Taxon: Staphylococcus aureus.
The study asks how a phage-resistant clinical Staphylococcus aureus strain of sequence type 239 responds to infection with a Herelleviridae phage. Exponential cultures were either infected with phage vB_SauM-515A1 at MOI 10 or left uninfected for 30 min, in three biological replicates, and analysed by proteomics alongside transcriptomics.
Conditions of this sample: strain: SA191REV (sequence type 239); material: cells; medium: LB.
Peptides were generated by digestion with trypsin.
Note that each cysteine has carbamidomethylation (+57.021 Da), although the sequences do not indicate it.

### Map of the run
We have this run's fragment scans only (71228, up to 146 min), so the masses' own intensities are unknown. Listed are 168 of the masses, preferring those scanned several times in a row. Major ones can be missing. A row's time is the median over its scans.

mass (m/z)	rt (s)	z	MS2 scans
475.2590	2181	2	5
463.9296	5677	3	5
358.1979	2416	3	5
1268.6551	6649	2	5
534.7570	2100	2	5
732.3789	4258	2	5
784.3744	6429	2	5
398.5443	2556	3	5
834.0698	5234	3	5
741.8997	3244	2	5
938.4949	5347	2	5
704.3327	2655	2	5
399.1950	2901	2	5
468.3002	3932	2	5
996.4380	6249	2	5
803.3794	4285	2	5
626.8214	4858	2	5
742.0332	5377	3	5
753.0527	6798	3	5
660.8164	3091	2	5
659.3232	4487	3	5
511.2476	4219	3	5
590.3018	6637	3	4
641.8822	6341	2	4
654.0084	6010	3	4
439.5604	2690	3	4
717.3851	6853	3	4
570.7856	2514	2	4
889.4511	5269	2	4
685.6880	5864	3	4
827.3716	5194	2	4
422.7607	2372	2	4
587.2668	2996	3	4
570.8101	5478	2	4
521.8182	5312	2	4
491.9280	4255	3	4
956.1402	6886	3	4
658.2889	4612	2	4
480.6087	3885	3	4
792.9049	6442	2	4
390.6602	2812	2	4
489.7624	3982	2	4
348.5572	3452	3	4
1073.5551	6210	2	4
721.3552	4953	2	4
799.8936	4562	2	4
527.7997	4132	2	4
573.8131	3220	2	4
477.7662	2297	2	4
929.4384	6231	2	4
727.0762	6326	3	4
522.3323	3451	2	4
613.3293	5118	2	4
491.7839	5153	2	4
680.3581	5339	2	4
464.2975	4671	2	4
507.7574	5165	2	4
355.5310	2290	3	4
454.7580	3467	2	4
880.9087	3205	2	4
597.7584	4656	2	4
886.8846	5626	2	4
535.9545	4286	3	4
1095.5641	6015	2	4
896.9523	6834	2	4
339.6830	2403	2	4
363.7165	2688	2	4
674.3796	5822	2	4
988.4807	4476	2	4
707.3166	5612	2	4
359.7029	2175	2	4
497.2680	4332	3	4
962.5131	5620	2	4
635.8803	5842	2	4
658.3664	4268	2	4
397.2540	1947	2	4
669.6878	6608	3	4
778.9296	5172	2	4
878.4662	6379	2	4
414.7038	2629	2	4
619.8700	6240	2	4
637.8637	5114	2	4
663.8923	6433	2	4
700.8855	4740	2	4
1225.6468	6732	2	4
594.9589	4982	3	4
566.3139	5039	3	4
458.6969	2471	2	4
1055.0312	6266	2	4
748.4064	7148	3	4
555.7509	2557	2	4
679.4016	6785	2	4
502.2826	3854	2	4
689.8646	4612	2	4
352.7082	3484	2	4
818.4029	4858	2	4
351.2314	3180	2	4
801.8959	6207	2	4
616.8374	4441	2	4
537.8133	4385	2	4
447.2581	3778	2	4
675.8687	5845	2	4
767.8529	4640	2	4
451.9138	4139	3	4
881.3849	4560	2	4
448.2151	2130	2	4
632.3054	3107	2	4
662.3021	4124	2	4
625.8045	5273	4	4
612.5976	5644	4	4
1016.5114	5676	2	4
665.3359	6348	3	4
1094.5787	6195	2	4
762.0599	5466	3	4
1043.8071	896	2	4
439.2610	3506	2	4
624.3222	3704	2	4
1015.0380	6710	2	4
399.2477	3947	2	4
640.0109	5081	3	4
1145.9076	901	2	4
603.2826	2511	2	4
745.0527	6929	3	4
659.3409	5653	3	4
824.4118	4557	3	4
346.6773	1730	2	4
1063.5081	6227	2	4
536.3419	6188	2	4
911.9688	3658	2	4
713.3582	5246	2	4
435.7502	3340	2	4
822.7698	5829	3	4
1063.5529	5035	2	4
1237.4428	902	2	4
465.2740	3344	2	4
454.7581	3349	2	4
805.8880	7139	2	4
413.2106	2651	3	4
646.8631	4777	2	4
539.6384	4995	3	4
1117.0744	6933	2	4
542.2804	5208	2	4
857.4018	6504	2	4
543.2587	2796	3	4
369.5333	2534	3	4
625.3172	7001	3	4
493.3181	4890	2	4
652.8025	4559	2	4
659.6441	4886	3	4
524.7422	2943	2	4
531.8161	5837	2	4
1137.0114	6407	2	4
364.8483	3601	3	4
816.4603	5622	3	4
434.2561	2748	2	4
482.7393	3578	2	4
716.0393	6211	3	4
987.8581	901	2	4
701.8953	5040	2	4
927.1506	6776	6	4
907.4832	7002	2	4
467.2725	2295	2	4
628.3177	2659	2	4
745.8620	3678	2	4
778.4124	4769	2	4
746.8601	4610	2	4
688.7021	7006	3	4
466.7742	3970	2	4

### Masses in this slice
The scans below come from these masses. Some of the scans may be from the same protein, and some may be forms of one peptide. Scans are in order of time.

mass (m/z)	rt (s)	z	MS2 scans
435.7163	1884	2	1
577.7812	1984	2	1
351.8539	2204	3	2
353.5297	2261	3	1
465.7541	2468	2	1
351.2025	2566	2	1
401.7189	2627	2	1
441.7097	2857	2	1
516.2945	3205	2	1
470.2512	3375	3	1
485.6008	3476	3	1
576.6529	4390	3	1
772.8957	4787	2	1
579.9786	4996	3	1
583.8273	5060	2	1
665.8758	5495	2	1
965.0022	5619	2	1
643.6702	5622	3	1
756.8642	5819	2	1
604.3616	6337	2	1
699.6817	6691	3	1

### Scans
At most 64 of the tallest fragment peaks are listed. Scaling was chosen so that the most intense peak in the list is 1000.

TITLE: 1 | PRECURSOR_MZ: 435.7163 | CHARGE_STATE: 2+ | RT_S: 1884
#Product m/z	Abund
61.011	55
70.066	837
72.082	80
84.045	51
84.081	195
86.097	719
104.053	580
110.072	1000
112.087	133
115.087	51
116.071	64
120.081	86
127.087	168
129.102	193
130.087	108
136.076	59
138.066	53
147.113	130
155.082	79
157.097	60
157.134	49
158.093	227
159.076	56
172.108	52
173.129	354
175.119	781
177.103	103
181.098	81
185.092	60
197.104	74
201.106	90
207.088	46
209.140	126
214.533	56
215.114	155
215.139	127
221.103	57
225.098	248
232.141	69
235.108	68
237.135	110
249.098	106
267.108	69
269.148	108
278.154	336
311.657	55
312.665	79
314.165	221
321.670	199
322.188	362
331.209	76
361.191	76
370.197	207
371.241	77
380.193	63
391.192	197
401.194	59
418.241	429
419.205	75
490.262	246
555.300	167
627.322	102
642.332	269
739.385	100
Putative peptide: MPSHSVGR
How sure: very high
Source protein: Threonylcarbamoyl-AMP synthase (CV021_10190, A0A7Z1N2I6)
Fragment ions: imm P at 70.07, imm V at 72.08, imm M at 104.05, imm H at 110.07, imm R-17 at 112.09, internal VG-28 at 129.10, internal VG at 157.10, y1-17 at 158.09, y1 at 175.12, internal PS at 185.09, internal SH-28 at 197.10, a2 at 201.11, internal SH-18 at 207.09, y2-17 at 215.11, internal SH at 225.10, y2 at 232.14, y5-18^2 at 269.15, y5^2 at 278.15, y6-18^2 at 312.67, y6^2 at 321.67, y3 at 331.21, y7-18^2 at 361.19, y7^2 at 370.20, y4 at 418.24, y5 at 555.30, y6 at 642.33, y7 at 739.39

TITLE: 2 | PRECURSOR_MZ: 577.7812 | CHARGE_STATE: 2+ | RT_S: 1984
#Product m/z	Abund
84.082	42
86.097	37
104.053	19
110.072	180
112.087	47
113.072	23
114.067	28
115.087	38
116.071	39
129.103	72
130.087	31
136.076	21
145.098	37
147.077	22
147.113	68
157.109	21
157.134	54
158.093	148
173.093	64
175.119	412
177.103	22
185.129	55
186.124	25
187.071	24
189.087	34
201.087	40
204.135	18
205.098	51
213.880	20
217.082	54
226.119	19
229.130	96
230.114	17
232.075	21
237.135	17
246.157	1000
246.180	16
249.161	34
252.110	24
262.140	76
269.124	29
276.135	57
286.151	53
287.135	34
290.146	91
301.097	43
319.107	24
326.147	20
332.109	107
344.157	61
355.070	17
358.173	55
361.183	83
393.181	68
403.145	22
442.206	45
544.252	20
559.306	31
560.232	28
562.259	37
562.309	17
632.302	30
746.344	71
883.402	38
Putative peptide: TAVHNINDDR
How sure: very high
Source protein: Putative 5'(3')-deoxyribonucleotidase (SAV0725, P66840)
Fragment ions: imm L/I at 86.10, imm H at 110.07, imm R-17 at 112.09, a2 at 145.10, y1-18 at 157.11, y1-17 at 158.09, b2 at 173.09, y1 at 175.12, y2 at 290.15, y7^2 at 442.21, y5 at 632.30, y6 at 746.34, y7 at 883.40

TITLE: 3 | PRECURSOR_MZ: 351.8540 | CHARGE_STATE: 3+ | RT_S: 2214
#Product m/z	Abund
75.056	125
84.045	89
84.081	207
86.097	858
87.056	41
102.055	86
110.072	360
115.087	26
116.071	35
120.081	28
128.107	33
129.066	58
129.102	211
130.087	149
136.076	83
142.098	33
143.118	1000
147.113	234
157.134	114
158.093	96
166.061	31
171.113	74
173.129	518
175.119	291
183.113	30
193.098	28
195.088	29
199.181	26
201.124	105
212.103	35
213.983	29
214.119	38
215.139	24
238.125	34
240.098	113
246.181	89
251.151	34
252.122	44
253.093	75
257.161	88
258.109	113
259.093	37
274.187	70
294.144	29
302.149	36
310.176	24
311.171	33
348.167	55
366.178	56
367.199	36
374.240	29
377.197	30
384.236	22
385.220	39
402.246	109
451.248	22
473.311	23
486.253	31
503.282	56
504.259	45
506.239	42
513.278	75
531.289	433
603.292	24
Putative peptide: ALHDIHGYK
How sure: very high
Source protein: Ribulokinase (araB, P63549)
Fragment ions: imm K-17 at 84.08, imm L/I at 86.10, imm H at 110.07, y1-18 at 129.10, y1-17 at 130.09, imm Y at 136.08, y1 at 147.11, a2 at 157.13, y2 at 310.18, internal LHD at 366.18, y3 at 367.20, y4 at 504.26

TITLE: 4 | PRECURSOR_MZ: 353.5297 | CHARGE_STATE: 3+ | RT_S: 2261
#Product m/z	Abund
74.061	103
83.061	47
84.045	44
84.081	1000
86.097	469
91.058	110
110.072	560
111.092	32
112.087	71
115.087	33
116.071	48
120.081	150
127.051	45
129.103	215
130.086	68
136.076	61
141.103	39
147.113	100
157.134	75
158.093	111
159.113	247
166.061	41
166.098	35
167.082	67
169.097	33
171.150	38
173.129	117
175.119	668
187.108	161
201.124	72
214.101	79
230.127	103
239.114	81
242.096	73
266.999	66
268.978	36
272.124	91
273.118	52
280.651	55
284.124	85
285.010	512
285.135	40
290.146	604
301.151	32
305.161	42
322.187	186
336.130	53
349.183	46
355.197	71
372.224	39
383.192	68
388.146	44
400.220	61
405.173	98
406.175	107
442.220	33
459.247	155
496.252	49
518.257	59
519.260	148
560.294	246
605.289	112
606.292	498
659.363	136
Putative peptide: KGDVVTHFR
How sure: very high
Source protein: 2-dehydropantoate 2-reductase (CH52_06005, A0A0J9X283)
Fragment ions: imm T at 74.06, imm K-17 at 84.08, imm H at 110.07, imm R-17 at 112.09, imm F at 120.08, y1-17 at 158.09, b2-17 at 169.10, y1 at 175.12, y3^2 at 230.13, internal GDV at 272.12, y4^2 at 280.65, b3-17 at 284.12, b3 at 301.15, y2-17 at 305.16, y2 at 322.19, a4 at 372.22, b4-17 at 383.19, b4 at 400.22, y3-17 at 442.22, y3 at 459.25, y4 at 560.29, y5 at 659.36

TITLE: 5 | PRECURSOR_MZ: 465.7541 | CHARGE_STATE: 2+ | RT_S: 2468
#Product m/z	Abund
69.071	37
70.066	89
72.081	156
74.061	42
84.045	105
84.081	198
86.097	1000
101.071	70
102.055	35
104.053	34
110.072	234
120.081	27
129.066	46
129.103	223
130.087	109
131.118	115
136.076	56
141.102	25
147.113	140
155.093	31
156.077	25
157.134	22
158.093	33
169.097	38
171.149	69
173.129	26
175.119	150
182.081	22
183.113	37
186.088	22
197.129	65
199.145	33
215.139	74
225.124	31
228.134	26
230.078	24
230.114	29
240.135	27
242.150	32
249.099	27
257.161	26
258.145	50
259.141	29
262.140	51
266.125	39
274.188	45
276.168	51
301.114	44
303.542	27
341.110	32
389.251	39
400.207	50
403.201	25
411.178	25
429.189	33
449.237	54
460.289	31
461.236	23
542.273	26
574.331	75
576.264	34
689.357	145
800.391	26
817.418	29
Putative peptide: IQDNALTR
How sure: very high
Source protein: 2-dehydropantoate 2-reductase (CH52_06005, A0A0J9X283)
Fragment ions: imm T at 74.06, imm Q-17 at 84.05, imm L/I at 86.10, imm Q at 101.07, y1-17 at 158.09, y1 at 175.12, b2-17 at 225.12, b2 at 242.15, y2-17 at 259.14, y2 at 276.17, internal DNA at 301.11, y3 at 389.25, y7-18^2 at 400.21, y4 at 460.29, y5 at 574.33, y6 at 689.36, y7-17 at 800.39, y7 at 817.42

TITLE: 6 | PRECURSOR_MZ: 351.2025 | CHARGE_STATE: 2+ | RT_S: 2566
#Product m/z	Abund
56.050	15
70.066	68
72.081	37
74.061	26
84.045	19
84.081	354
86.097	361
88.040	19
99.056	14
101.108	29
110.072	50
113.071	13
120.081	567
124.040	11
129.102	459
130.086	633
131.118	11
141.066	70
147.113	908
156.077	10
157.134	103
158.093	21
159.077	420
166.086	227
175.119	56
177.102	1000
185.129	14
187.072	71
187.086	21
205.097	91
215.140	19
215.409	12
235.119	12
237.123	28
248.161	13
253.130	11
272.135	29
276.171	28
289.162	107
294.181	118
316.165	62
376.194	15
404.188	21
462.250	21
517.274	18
Putative peptide: no confident match

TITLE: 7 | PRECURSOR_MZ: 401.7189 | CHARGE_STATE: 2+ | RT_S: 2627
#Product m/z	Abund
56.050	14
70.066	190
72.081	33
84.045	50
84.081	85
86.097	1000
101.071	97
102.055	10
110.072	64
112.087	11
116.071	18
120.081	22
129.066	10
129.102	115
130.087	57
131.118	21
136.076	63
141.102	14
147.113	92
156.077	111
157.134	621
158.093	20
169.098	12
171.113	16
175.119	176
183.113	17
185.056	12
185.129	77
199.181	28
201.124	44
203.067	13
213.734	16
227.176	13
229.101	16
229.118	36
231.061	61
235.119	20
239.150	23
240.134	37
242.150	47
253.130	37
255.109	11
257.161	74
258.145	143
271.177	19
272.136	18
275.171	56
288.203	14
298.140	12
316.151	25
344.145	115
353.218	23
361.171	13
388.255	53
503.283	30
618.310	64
Putative peptide: no confident match

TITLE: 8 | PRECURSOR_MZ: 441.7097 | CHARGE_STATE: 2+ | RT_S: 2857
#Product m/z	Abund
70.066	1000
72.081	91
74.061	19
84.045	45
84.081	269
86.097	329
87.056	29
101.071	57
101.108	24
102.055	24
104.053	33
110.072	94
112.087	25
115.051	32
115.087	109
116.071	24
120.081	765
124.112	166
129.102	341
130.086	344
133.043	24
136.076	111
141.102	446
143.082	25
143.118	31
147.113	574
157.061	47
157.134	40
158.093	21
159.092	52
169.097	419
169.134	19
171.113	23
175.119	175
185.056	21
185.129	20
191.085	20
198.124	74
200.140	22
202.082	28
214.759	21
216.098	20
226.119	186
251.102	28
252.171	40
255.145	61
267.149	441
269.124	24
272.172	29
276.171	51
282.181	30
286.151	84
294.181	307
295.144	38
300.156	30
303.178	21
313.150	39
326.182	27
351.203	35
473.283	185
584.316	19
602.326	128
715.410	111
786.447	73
Putative peptide: SNCGLGFK
How sure: high
Next best: SNCGIGFK - very low
The I/L forms fit the peaks equally well.
Source protein: Ribulokinase (araB, P63549)
Fragment ions under the best match: imm K-17 at 84.08, imm L/I at 86.10, imm N at 87.06, imm K at 101.11, imm F at 120.08, y1-18 at 129.10, y1-17 at 130.09, imm C(cam) at 133.04, y1 at 147.11, b2-17 at 185.06, b2 at 202.08, y2-18 at 276.17, y2 at 294.18, y3 at 351.20

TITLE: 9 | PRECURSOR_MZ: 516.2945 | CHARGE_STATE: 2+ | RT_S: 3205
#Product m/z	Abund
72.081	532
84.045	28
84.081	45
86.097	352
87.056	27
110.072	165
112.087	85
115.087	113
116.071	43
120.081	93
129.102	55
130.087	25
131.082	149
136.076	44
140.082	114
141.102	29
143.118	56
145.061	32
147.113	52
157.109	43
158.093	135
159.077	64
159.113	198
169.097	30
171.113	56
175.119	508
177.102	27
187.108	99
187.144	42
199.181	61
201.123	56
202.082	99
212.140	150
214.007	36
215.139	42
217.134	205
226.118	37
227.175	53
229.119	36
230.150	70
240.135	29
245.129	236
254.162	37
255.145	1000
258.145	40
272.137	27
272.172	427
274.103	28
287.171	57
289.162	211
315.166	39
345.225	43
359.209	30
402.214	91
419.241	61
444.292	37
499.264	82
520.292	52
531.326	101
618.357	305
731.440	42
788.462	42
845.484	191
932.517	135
Putative peptide: VSGGLSSVAVR
How sure: very high
Source protein: Threonylcarbamoyl-AMP synthase (CV021_10190, A0A7Z1N2I6)
Fragment ions: imm V at 72.08, imm L/I at 86.10, imm R-17 at 112.09, y1-18 at 157.11, y1-17 at 158.09, a2 at 159.11, b2-18 at 169.10, y1 at 175.12, b2 at 187.11, internal SGG at 202.08, b3-18 at 226.12, internal GLS-18 at 240.14, internal GLS at 258.15, internal SGGL at 315.17, y3 at 345.23, y4 at 444.29, y5 at 531.33, y6 at 618.36, y7 at 731.44, y8 at 788.46, y9 at 845.48, y10 at 932.52

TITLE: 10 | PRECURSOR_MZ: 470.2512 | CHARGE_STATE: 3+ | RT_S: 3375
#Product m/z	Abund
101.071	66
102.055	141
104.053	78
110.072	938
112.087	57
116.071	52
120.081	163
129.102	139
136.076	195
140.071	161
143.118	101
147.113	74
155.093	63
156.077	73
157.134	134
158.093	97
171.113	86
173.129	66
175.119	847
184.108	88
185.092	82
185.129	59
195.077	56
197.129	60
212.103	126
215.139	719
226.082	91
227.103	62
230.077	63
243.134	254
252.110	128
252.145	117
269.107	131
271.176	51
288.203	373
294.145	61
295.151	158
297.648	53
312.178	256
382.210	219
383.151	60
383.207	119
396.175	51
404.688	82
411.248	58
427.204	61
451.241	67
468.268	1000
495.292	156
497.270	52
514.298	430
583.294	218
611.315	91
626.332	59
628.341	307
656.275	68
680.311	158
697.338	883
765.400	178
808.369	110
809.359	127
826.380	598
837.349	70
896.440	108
Putative peptide: QTVAIMHNPEIR
How sure: very high
Source protein: 2-dehydropantoate 2-reductase (CH52_06005, A0A0J9X283)
Fragment ions: a1 at 101.07, imm E at 102.06, imm M at 104.05, imm H at 110.07, imm R-17 at 112.09, y1-17 at 158.09, y1 at 175.12, b2-18 at 212.10, y2-17 at 271.18, y2 at 288.20, b4-18 at 382.21, internal MHN at 383.15, y6^2 at 383.21, b5-18 at 495.29, y4-17 at 497.27, y4 at 514.30, y5-17 at 611.32, b6-18 at 626.33, y5 at 628.34, y6 at 765.40, y7 at 896.44

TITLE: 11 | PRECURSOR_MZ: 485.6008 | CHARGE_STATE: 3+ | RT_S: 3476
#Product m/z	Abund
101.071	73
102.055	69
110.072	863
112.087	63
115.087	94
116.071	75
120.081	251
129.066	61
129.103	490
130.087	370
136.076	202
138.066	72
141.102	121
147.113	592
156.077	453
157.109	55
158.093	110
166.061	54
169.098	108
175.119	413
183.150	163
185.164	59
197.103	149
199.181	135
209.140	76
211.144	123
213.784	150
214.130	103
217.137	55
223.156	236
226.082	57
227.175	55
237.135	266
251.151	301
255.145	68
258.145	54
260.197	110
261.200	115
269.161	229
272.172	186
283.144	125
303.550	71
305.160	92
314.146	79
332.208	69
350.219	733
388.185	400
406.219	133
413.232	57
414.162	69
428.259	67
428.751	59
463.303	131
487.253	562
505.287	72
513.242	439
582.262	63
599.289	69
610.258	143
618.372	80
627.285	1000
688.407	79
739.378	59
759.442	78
Putative peptide: GRPSDNPLIVHIH
How sure: very high
Source protein: Threonylcarbamoyl-AMP synthase (CV021_10190, A0A7Z1N2I6)
Fragment ions: imm H at 110.07, imm R-17 at 112.09, y1-18 at 138.07, y1 at 156.08, b2-17 at 197.10, b2 at 214.13, y2-18 at 251.15, y2 at 269.16, b6^2 at 314.15, internal IVH at 350.22, y3 at 406.22, internal PSDN at 414.16, internal LIVH at 463.30, y4 at 505.29, b5 at 513.24, a6 at 599.29, b6-17 at 610.26, y5 at 618.37, b6 at 627.29

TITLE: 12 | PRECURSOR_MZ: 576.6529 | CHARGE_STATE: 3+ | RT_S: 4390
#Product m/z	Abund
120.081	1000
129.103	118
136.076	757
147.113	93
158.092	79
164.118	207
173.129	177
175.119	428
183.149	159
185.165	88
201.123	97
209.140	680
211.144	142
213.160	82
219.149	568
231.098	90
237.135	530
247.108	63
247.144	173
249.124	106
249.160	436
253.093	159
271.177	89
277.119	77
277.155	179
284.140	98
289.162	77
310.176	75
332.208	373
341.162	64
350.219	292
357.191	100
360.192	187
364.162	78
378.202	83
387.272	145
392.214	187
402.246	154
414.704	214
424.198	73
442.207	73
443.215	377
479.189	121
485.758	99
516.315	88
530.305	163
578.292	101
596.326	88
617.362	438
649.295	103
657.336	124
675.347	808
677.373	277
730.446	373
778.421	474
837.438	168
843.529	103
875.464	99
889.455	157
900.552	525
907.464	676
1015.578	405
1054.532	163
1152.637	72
Putative peptide: HVIPEHDGLITEVLR
How sure: very high
Source protein: Putative 5'(3')-deoxyribonucleotidase (SAV0725, P66840)
Fragment ions: y1-17 at 158.09, y1 at 175.12, a2 at 209.14, b2 at 237.14, y2-17 at 271.18, b3-18 at 332.21, b3 at 350.22, b6^2 at 357.19, internal PEH at 364.16, y3 at 387.27, b7^2 at 414.70, b8^2 at 443.22, internal PEHD at 479.19, y4 at 516.32, y5 at 617.36, internal PEHDGL at 649.30, y6 at 730.45, y7 at 843.53, y8 at 900.55, y9 at 1015.58, y10 at 1152.64
Apparently also in the isolation window: LYTVPWGTSK (2+), giving y1 at 147.11, b2 at 277.16, b3 at 378.20, y4 at 392.21, y5 at 578.29, y6 at 675.35, y8 at 875.46

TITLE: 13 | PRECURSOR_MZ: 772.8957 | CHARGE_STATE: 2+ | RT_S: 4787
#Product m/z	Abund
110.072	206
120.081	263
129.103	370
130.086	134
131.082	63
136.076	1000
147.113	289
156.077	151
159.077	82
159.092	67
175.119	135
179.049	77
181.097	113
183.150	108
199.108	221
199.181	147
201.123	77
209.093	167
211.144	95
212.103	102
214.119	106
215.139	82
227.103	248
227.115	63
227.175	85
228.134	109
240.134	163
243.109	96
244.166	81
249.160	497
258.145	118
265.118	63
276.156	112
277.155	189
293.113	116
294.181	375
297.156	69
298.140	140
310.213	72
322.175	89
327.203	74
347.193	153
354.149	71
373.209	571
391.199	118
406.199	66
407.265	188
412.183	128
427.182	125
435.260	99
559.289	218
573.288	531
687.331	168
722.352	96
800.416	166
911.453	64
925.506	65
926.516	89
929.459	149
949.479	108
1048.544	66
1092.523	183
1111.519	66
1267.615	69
Putative peptide: EPILYEINPEAEK
How sure: very high
Source protein: Ribulokinase (araB, P63549)
Fragment ions: y1-18 at 129.10, y1-17 at 130.09, imm Y at 136.08, y1 at 147.11, a2 at 199.11, b2-18 at 209.09, b2 at 227.10, y2-18 at 258.15, y2 at 276.16, internal PEA at 298.14, b3-18 at 322.18, y3 at 347.19, internal LYE at 406.20, internal NPEA at 412.18, internal PEAE at 427.18, b4-18 at 435.26, y5 at 573.29, y6 at 687.33, y7 at 800.42, y8-18 at 911.45, y8 at 929.46, y9 at 1092.52

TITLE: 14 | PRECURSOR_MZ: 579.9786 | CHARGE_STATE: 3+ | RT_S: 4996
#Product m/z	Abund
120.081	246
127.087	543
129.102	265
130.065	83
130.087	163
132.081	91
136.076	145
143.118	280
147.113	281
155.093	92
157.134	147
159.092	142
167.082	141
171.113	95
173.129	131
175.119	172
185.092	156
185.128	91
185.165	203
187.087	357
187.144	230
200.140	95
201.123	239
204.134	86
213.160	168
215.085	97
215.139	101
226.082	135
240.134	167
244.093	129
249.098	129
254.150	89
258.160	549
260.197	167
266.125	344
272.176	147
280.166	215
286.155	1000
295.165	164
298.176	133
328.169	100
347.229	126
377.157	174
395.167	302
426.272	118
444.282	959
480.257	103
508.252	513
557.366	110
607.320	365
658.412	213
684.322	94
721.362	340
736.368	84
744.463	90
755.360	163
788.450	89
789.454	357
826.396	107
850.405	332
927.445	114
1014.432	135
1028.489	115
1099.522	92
Putative peptide: HQELVNEVMTLPSIK
How sure: very high
Source protein: Amino acid-binding ACT protein (ACR79_03060, W8TWS7)
Fragment ions: y1-18 at 129.10, y1-17 at 130.09, y1 at 147.11, b2-17 at 249.10, y2 at 260.20, b2 at 266.13, internal LPS-18 at 280.17, internal LPS at 298.18, y3 at 347.23, b3-18 at 377.16, b3 at 395.17, y4-18 at 426.27, y4 at 444.28, a4 at 480.26, b4 at 508.25, y5 at 557.37, b5 at 607.32, y6 at 658.41, b6 at 721.36, y7 at 789.45, b7 at 850.41

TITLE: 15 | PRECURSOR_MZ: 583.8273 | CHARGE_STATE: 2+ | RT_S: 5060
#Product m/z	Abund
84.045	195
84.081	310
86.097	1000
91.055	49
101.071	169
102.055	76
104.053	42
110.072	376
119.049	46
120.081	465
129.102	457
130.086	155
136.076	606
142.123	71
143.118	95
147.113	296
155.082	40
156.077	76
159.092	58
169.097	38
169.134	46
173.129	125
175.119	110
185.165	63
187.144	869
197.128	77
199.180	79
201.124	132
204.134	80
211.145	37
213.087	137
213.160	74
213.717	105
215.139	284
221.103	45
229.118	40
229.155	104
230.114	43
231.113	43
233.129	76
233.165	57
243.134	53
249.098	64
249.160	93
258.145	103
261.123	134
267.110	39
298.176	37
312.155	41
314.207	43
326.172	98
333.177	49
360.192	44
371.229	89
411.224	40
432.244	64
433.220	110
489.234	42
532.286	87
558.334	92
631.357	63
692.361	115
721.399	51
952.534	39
Putative peptide: TIIFPYVEGK
How sure: very high
Source protein: Iron-regulated surface determinant protein B (isdB, Q99UX5)
Fragment ions: imm E-18 at 84.05, imm K-17 at 84.08, imm L/I at 86.10, imm E at 102.06, imm F at 120.08, y1-18 at 129.10, y1-17 at 130.09, imm Y at 136.08, y1 at 147.11, a2 at 187.14, b2-18 at 197.13, internal VE-28 at 201.12, y2 at 204.13, b2 at 215.14, internal VE at 229.12, internal PY-28 at 233.13, internal PY at 261.12, y3 at 333.18, internal PYV at 360.19, y4 at 432.24, internal PYVE at 489.23, y6 at 692.36

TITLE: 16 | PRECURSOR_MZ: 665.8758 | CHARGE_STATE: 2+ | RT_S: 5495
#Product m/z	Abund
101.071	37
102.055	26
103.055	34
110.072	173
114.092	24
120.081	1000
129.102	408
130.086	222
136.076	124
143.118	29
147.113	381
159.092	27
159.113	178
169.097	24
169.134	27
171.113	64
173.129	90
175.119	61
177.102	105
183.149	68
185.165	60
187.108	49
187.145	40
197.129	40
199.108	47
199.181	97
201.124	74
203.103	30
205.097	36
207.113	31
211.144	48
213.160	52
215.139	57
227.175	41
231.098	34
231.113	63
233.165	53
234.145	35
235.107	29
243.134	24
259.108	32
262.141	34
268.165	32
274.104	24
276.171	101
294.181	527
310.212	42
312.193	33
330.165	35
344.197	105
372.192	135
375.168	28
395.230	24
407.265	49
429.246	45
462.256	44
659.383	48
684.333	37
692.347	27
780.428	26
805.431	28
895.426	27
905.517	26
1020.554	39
Putative peptide: TPLTIITDIESK
How sure: very high
Source protein: Threonylcarbamoyl-AMP synthase (CV021_10190, A0A7Z1N2I6)
Fragment ions: imm E at 102.06, y1-18 at 129.10, y1-17 at 130.09, y1 at 147.11, a2 at 171.11, b2 at 199.11, y2 at 234.15, b3-18 at 294.18, b3 at 312.19, internal ITD at 330.17, b4-18 at 395.23, y6 at 692.35, y7 at 805.43

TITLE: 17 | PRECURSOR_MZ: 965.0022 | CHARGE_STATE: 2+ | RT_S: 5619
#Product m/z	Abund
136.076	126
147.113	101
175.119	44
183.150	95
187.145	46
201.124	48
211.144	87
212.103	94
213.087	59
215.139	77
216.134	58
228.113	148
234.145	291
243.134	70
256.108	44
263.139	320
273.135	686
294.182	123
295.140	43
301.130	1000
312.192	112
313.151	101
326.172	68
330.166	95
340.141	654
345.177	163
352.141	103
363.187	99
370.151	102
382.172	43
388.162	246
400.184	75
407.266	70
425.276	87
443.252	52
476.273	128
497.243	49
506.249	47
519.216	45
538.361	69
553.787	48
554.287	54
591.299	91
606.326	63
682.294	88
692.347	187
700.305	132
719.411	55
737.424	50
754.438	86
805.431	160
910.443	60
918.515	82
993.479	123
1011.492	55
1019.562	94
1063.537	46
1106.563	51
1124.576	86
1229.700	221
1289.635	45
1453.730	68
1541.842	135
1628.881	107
Relative to scan 16, this peptide measures about 598.25 Da heavier. Shared peaks include that scan's y1, y2, y6 and y7. Shifted by that mass: scan 16's b3 to 910.44 (b8 here).
Putative peptide: HYSPNTPLTIITDIESK
How sure: very high
Source protein: Threonylcarbamoyl-AMP synthase (CV021_10190, A0A7Z1N2I6)
Fragment ions: imm Y at 136.08, y1 at 147.11, internal PL-28 at 183.15, internal LT-28 at 187.15, internal PL at 211.14, internal PN at 212.10, internal LT at 215.14, y2-18 at 216.13, y2 at 234.15, internal IE at 243.13, a2 at 273.14, internal TPL-18 at 294.18, internal PNT-18 at 295.14, b2 at 301.13, internal TPL at 312.19, internal PNT at 313.15, internal ITD at 330.17, y3-18 at 345.18, y3 at 363.19, b3-18 at 370.15, b3 at 388.16, internal SPNT at 400.18, internal PLTI at 425.28, internal IITD at 443.25, y4 at 476.27, b9-18^2 at 497.24, b9^2 at 506.25, internal PLTII at 538.36, b10-18^2 at 553.79, b10-18^2 iso1 at 554.29, y5 at 591.30, b6-18 at 682.29, y6 at 692.35, b6 at 700.31, y7 at 805.43, b8 at 910.44, y8 at 918.52, b9-18 at 993.48, b9 at 1011.49, y9 at 1019.56, b10-18 at 1106.56, b10 at 1124.58, y11 at 1229.70, b13 at 1453.73, y14 at 1541.84, y15 at 1628.88

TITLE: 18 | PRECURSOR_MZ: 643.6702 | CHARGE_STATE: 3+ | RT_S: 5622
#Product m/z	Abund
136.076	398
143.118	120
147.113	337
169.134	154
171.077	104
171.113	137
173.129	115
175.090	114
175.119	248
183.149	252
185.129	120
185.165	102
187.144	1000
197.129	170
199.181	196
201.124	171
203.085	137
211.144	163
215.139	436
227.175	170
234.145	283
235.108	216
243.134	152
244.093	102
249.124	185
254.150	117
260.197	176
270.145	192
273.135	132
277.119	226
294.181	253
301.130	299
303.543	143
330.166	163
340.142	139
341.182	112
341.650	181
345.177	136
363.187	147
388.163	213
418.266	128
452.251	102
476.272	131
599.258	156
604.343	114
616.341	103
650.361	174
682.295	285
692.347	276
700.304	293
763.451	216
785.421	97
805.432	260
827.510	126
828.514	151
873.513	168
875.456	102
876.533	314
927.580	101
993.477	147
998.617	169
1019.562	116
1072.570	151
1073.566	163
The same neutral mass as scan 17, at another charge and at about the same time. Recurring here: scan 17's b6, y1, y2, y3, y4, y6, y7 and y9.
Putative peptide: HYSPNTPLTIITDIESK
How sure: very high
Source protein: Threonylcarbamoyl-AMP synthase (CV021_10190, A0A7Z1N2I6)
Fragment ions: imm Y at 136.08, y1 at 147.11, y2 at 234.15, a2 at 273.14, b2 at 301.13, internal ITD at 330.17, b6-18^2 at 341.65, y3-18 at 345.18, y3 at 363.19, b3 at 388.16, y4 at 476.27, b5 at 599.26, b6-18 at 682.30, y6 at 692.35, b6 at 700.30, y7 at 805.43, b9-18 at 993.48, y9 at 1019.56

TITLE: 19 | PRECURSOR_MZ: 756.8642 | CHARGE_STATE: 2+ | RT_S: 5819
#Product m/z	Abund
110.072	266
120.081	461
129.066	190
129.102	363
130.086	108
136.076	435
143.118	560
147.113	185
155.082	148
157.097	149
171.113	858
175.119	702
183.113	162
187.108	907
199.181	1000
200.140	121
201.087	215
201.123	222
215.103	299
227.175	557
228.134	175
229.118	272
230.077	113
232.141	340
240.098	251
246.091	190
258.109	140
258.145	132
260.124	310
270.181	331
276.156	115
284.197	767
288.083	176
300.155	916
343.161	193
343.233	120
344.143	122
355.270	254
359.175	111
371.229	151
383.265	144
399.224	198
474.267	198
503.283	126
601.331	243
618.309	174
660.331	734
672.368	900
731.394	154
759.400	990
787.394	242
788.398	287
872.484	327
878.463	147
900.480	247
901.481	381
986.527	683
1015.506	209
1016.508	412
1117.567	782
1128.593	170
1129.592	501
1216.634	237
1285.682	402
Putative peptide: DVEQYFLDNIEK
How sure: very high
Source protein: Putative 5'(3')-deoxyribonucleotidase (SAV0725, P66840)
Fragment ions: imm F at 120.08, y1-18 at 129.10, y1-17 at 130.09, imm Y at 136.08, y1 at 147.11, a2 at 187.11, b2 at 215.10, y2-18 at 258.15, y2 at 276.16, b3 at 344.14, y3-18 at 371.23, y4 at 503.28, y5 at 618.31, y6 at 731.39, y7 at 878.46
Apparently also in the isolation window: IIGVLDIDAPITDR (2+), giving y1 at 175.12, b2 at 227.18, b3 at 284.20, b4 at 383.27, y5 at 601.33, y6 at 672.37, y7 at 787.39, y8 at 900.48, y9 at 1015.51, y10 at 1128.59

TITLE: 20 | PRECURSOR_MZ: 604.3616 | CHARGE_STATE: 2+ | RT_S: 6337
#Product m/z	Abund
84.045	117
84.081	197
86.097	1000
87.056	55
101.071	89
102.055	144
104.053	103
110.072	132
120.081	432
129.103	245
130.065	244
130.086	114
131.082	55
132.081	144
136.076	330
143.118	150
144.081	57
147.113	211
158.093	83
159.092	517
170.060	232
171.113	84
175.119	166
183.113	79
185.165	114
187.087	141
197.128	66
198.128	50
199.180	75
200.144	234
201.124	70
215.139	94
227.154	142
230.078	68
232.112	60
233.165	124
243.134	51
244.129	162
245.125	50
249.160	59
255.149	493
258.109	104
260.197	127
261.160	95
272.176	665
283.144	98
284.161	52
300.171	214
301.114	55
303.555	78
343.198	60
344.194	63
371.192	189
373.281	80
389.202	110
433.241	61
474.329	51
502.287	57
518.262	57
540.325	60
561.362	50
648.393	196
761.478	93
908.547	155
Putative peptide: WLFISSTLIK
How sure: high
Source protein: Amino acid-binding ACT protein (ACR79_03060, W8TWS7)
Fragment ions: imm K-17 at 84.08, imm L/I at 86.10, imm F at 120.08, y1-18 at 129.10, y1-17 at 130.09, y1 at 147.11, imm W at 159.09, y2 at 260.20, a2 at 272.18, b2 at 300.17, y3 at 373.28, internal ISST at 389.20, y4 at 474.33, y5 at 561.36, y6 at 648.39, y7 at 761.48, y8 at 908.55

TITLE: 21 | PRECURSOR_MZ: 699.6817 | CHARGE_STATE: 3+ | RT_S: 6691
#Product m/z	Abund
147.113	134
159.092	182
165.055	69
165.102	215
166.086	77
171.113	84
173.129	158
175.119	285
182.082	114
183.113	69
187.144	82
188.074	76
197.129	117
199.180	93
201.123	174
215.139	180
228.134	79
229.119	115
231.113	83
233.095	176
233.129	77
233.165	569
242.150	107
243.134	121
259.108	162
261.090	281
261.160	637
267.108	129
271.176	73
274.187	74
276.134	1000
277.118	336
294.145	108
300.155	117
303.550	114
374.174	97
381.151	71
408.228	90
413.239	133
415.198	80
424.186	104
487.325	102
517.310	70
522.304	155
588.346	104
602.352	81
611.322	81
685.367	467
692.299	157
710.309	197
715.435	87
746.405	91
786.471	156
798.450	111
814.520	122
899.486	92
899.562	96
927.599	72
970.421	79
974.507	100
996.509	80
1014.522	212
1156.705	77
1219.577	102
Putative peptide: EHNLDTPYLDTIYSFLR
How sure: very high
Source protein: 2-dehydropantoate 2-reductase (CH52_06005, A0A0J9X283)
Fragment ions: y1 at 175.12, b2 at 267.11, y2-17 at 271.18, b3 at 381.15, y4 at 522.30, y5 at 685.37, b6-18 at 692.30, b6 at 710.31, y6 at 798.45, b8 at 970.42, y8-18 at 996.51, y8 at 1014.52

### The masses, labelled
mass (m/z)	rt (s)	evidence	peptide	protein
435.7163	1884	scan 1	MPSHSVGR	Threonylcarbamoyl-AMP synthase (A0A7Z1N2I6)
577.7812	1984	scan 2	TAVHNINDDR	SAV0725
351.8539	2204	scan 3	ALHDIHGYK	araB
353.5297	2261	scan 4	KGDVVTHFR	2-dehydropantoate 2-reductase (A0A0J9X283)
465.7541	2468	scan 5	IQDNALTR	2-dehydropantoate 2-reductase (A0A0J9X283)
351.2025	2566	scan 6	unknown	-
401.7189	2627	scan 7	unknown	-
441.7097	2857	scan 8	SNCGLGFK	araB
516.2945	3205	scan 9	VSGGLSSVAVR	Threonylcarbamoyl-AMP synthase (A0A7Z1N2I6)
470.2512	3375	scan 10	QTVAIMHNPEIR	2-dehydropantoate 2-reductase (A0A0J9X283)
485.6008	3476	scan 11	GRPSDNPLIVHIH	Threonylcarbamoyl-AMP synthase (A0A7Z1N2I6)
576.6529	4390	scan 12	HVIPEHDGLITEVLR	SAV0725
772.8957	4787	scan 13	EPILYEINPEAEK	araB
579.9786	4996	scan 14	HQELVNEVMTLPSIK	Amino acid-binding ACT protein (W8TWS7)
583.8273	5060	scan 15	TIIFPYVEGK	isdB
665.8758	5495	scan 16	TPLTIITDIESK	Threonylcarbamoyl-AMP synthase (A0A7Z1N2I6)
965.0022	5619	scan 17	HYSPNTPLTIITDIESK	Threonylcarbamoyl-AMP synthase (A0A7Z1N2I6)
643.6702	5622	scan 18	HYSPNTPLTIITDIESK	Threonylcarbamoyl-AMP synthase (A0A7Z1N2I6)
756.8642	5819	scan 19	DVEQYFLDNIEK	SAV0725
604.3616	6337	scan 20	WLFISSTLIK	Amino acid-binding ACT protein (W8TWS7)
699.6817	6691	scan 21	EHNLDTPYLDTIYSFLR	2-dehydropantoate 2-reductase (A0A0J9X283)

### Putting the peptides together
- Scans 1, 9, 11, 16, 17 and 18: 5 peptides of Threonylcarbamoyl-AMP synthase (CV021_10190, A0A7Z1N2I6). These scans cover residues 79-91, 134-152 and 255-271 of its 365 residues.
- Scans 2, 12 and 19: 3 peptides of Putative 5'(3')-deoxyribonucleotidase (SAV0725, P66840). These scans cover residues 45-59, 151-160 and 169-180 of its 180 residues.
- Scans 3, 8 and 13: 3 peptides of Ribulokinase (araB, P63549). These scans cover residues 196-203, 497-509 and 522-530 of its 545 residues.
- Scans 4, 5, 10 and 21: 4 peptides of 2-dehydropantoate 2-reductase (CH52_06005, A0A0J9X283). These scans cover residues 122-130, 136-143, 185-196 and 265-281 of its 294 residues.
- Scans 14 and 20: 2 peptides of Amino acid-binding ACT protein (ACR79_03060, W8TWS7). These scans cover residues 156-165 and 198-212 of its 275 residues.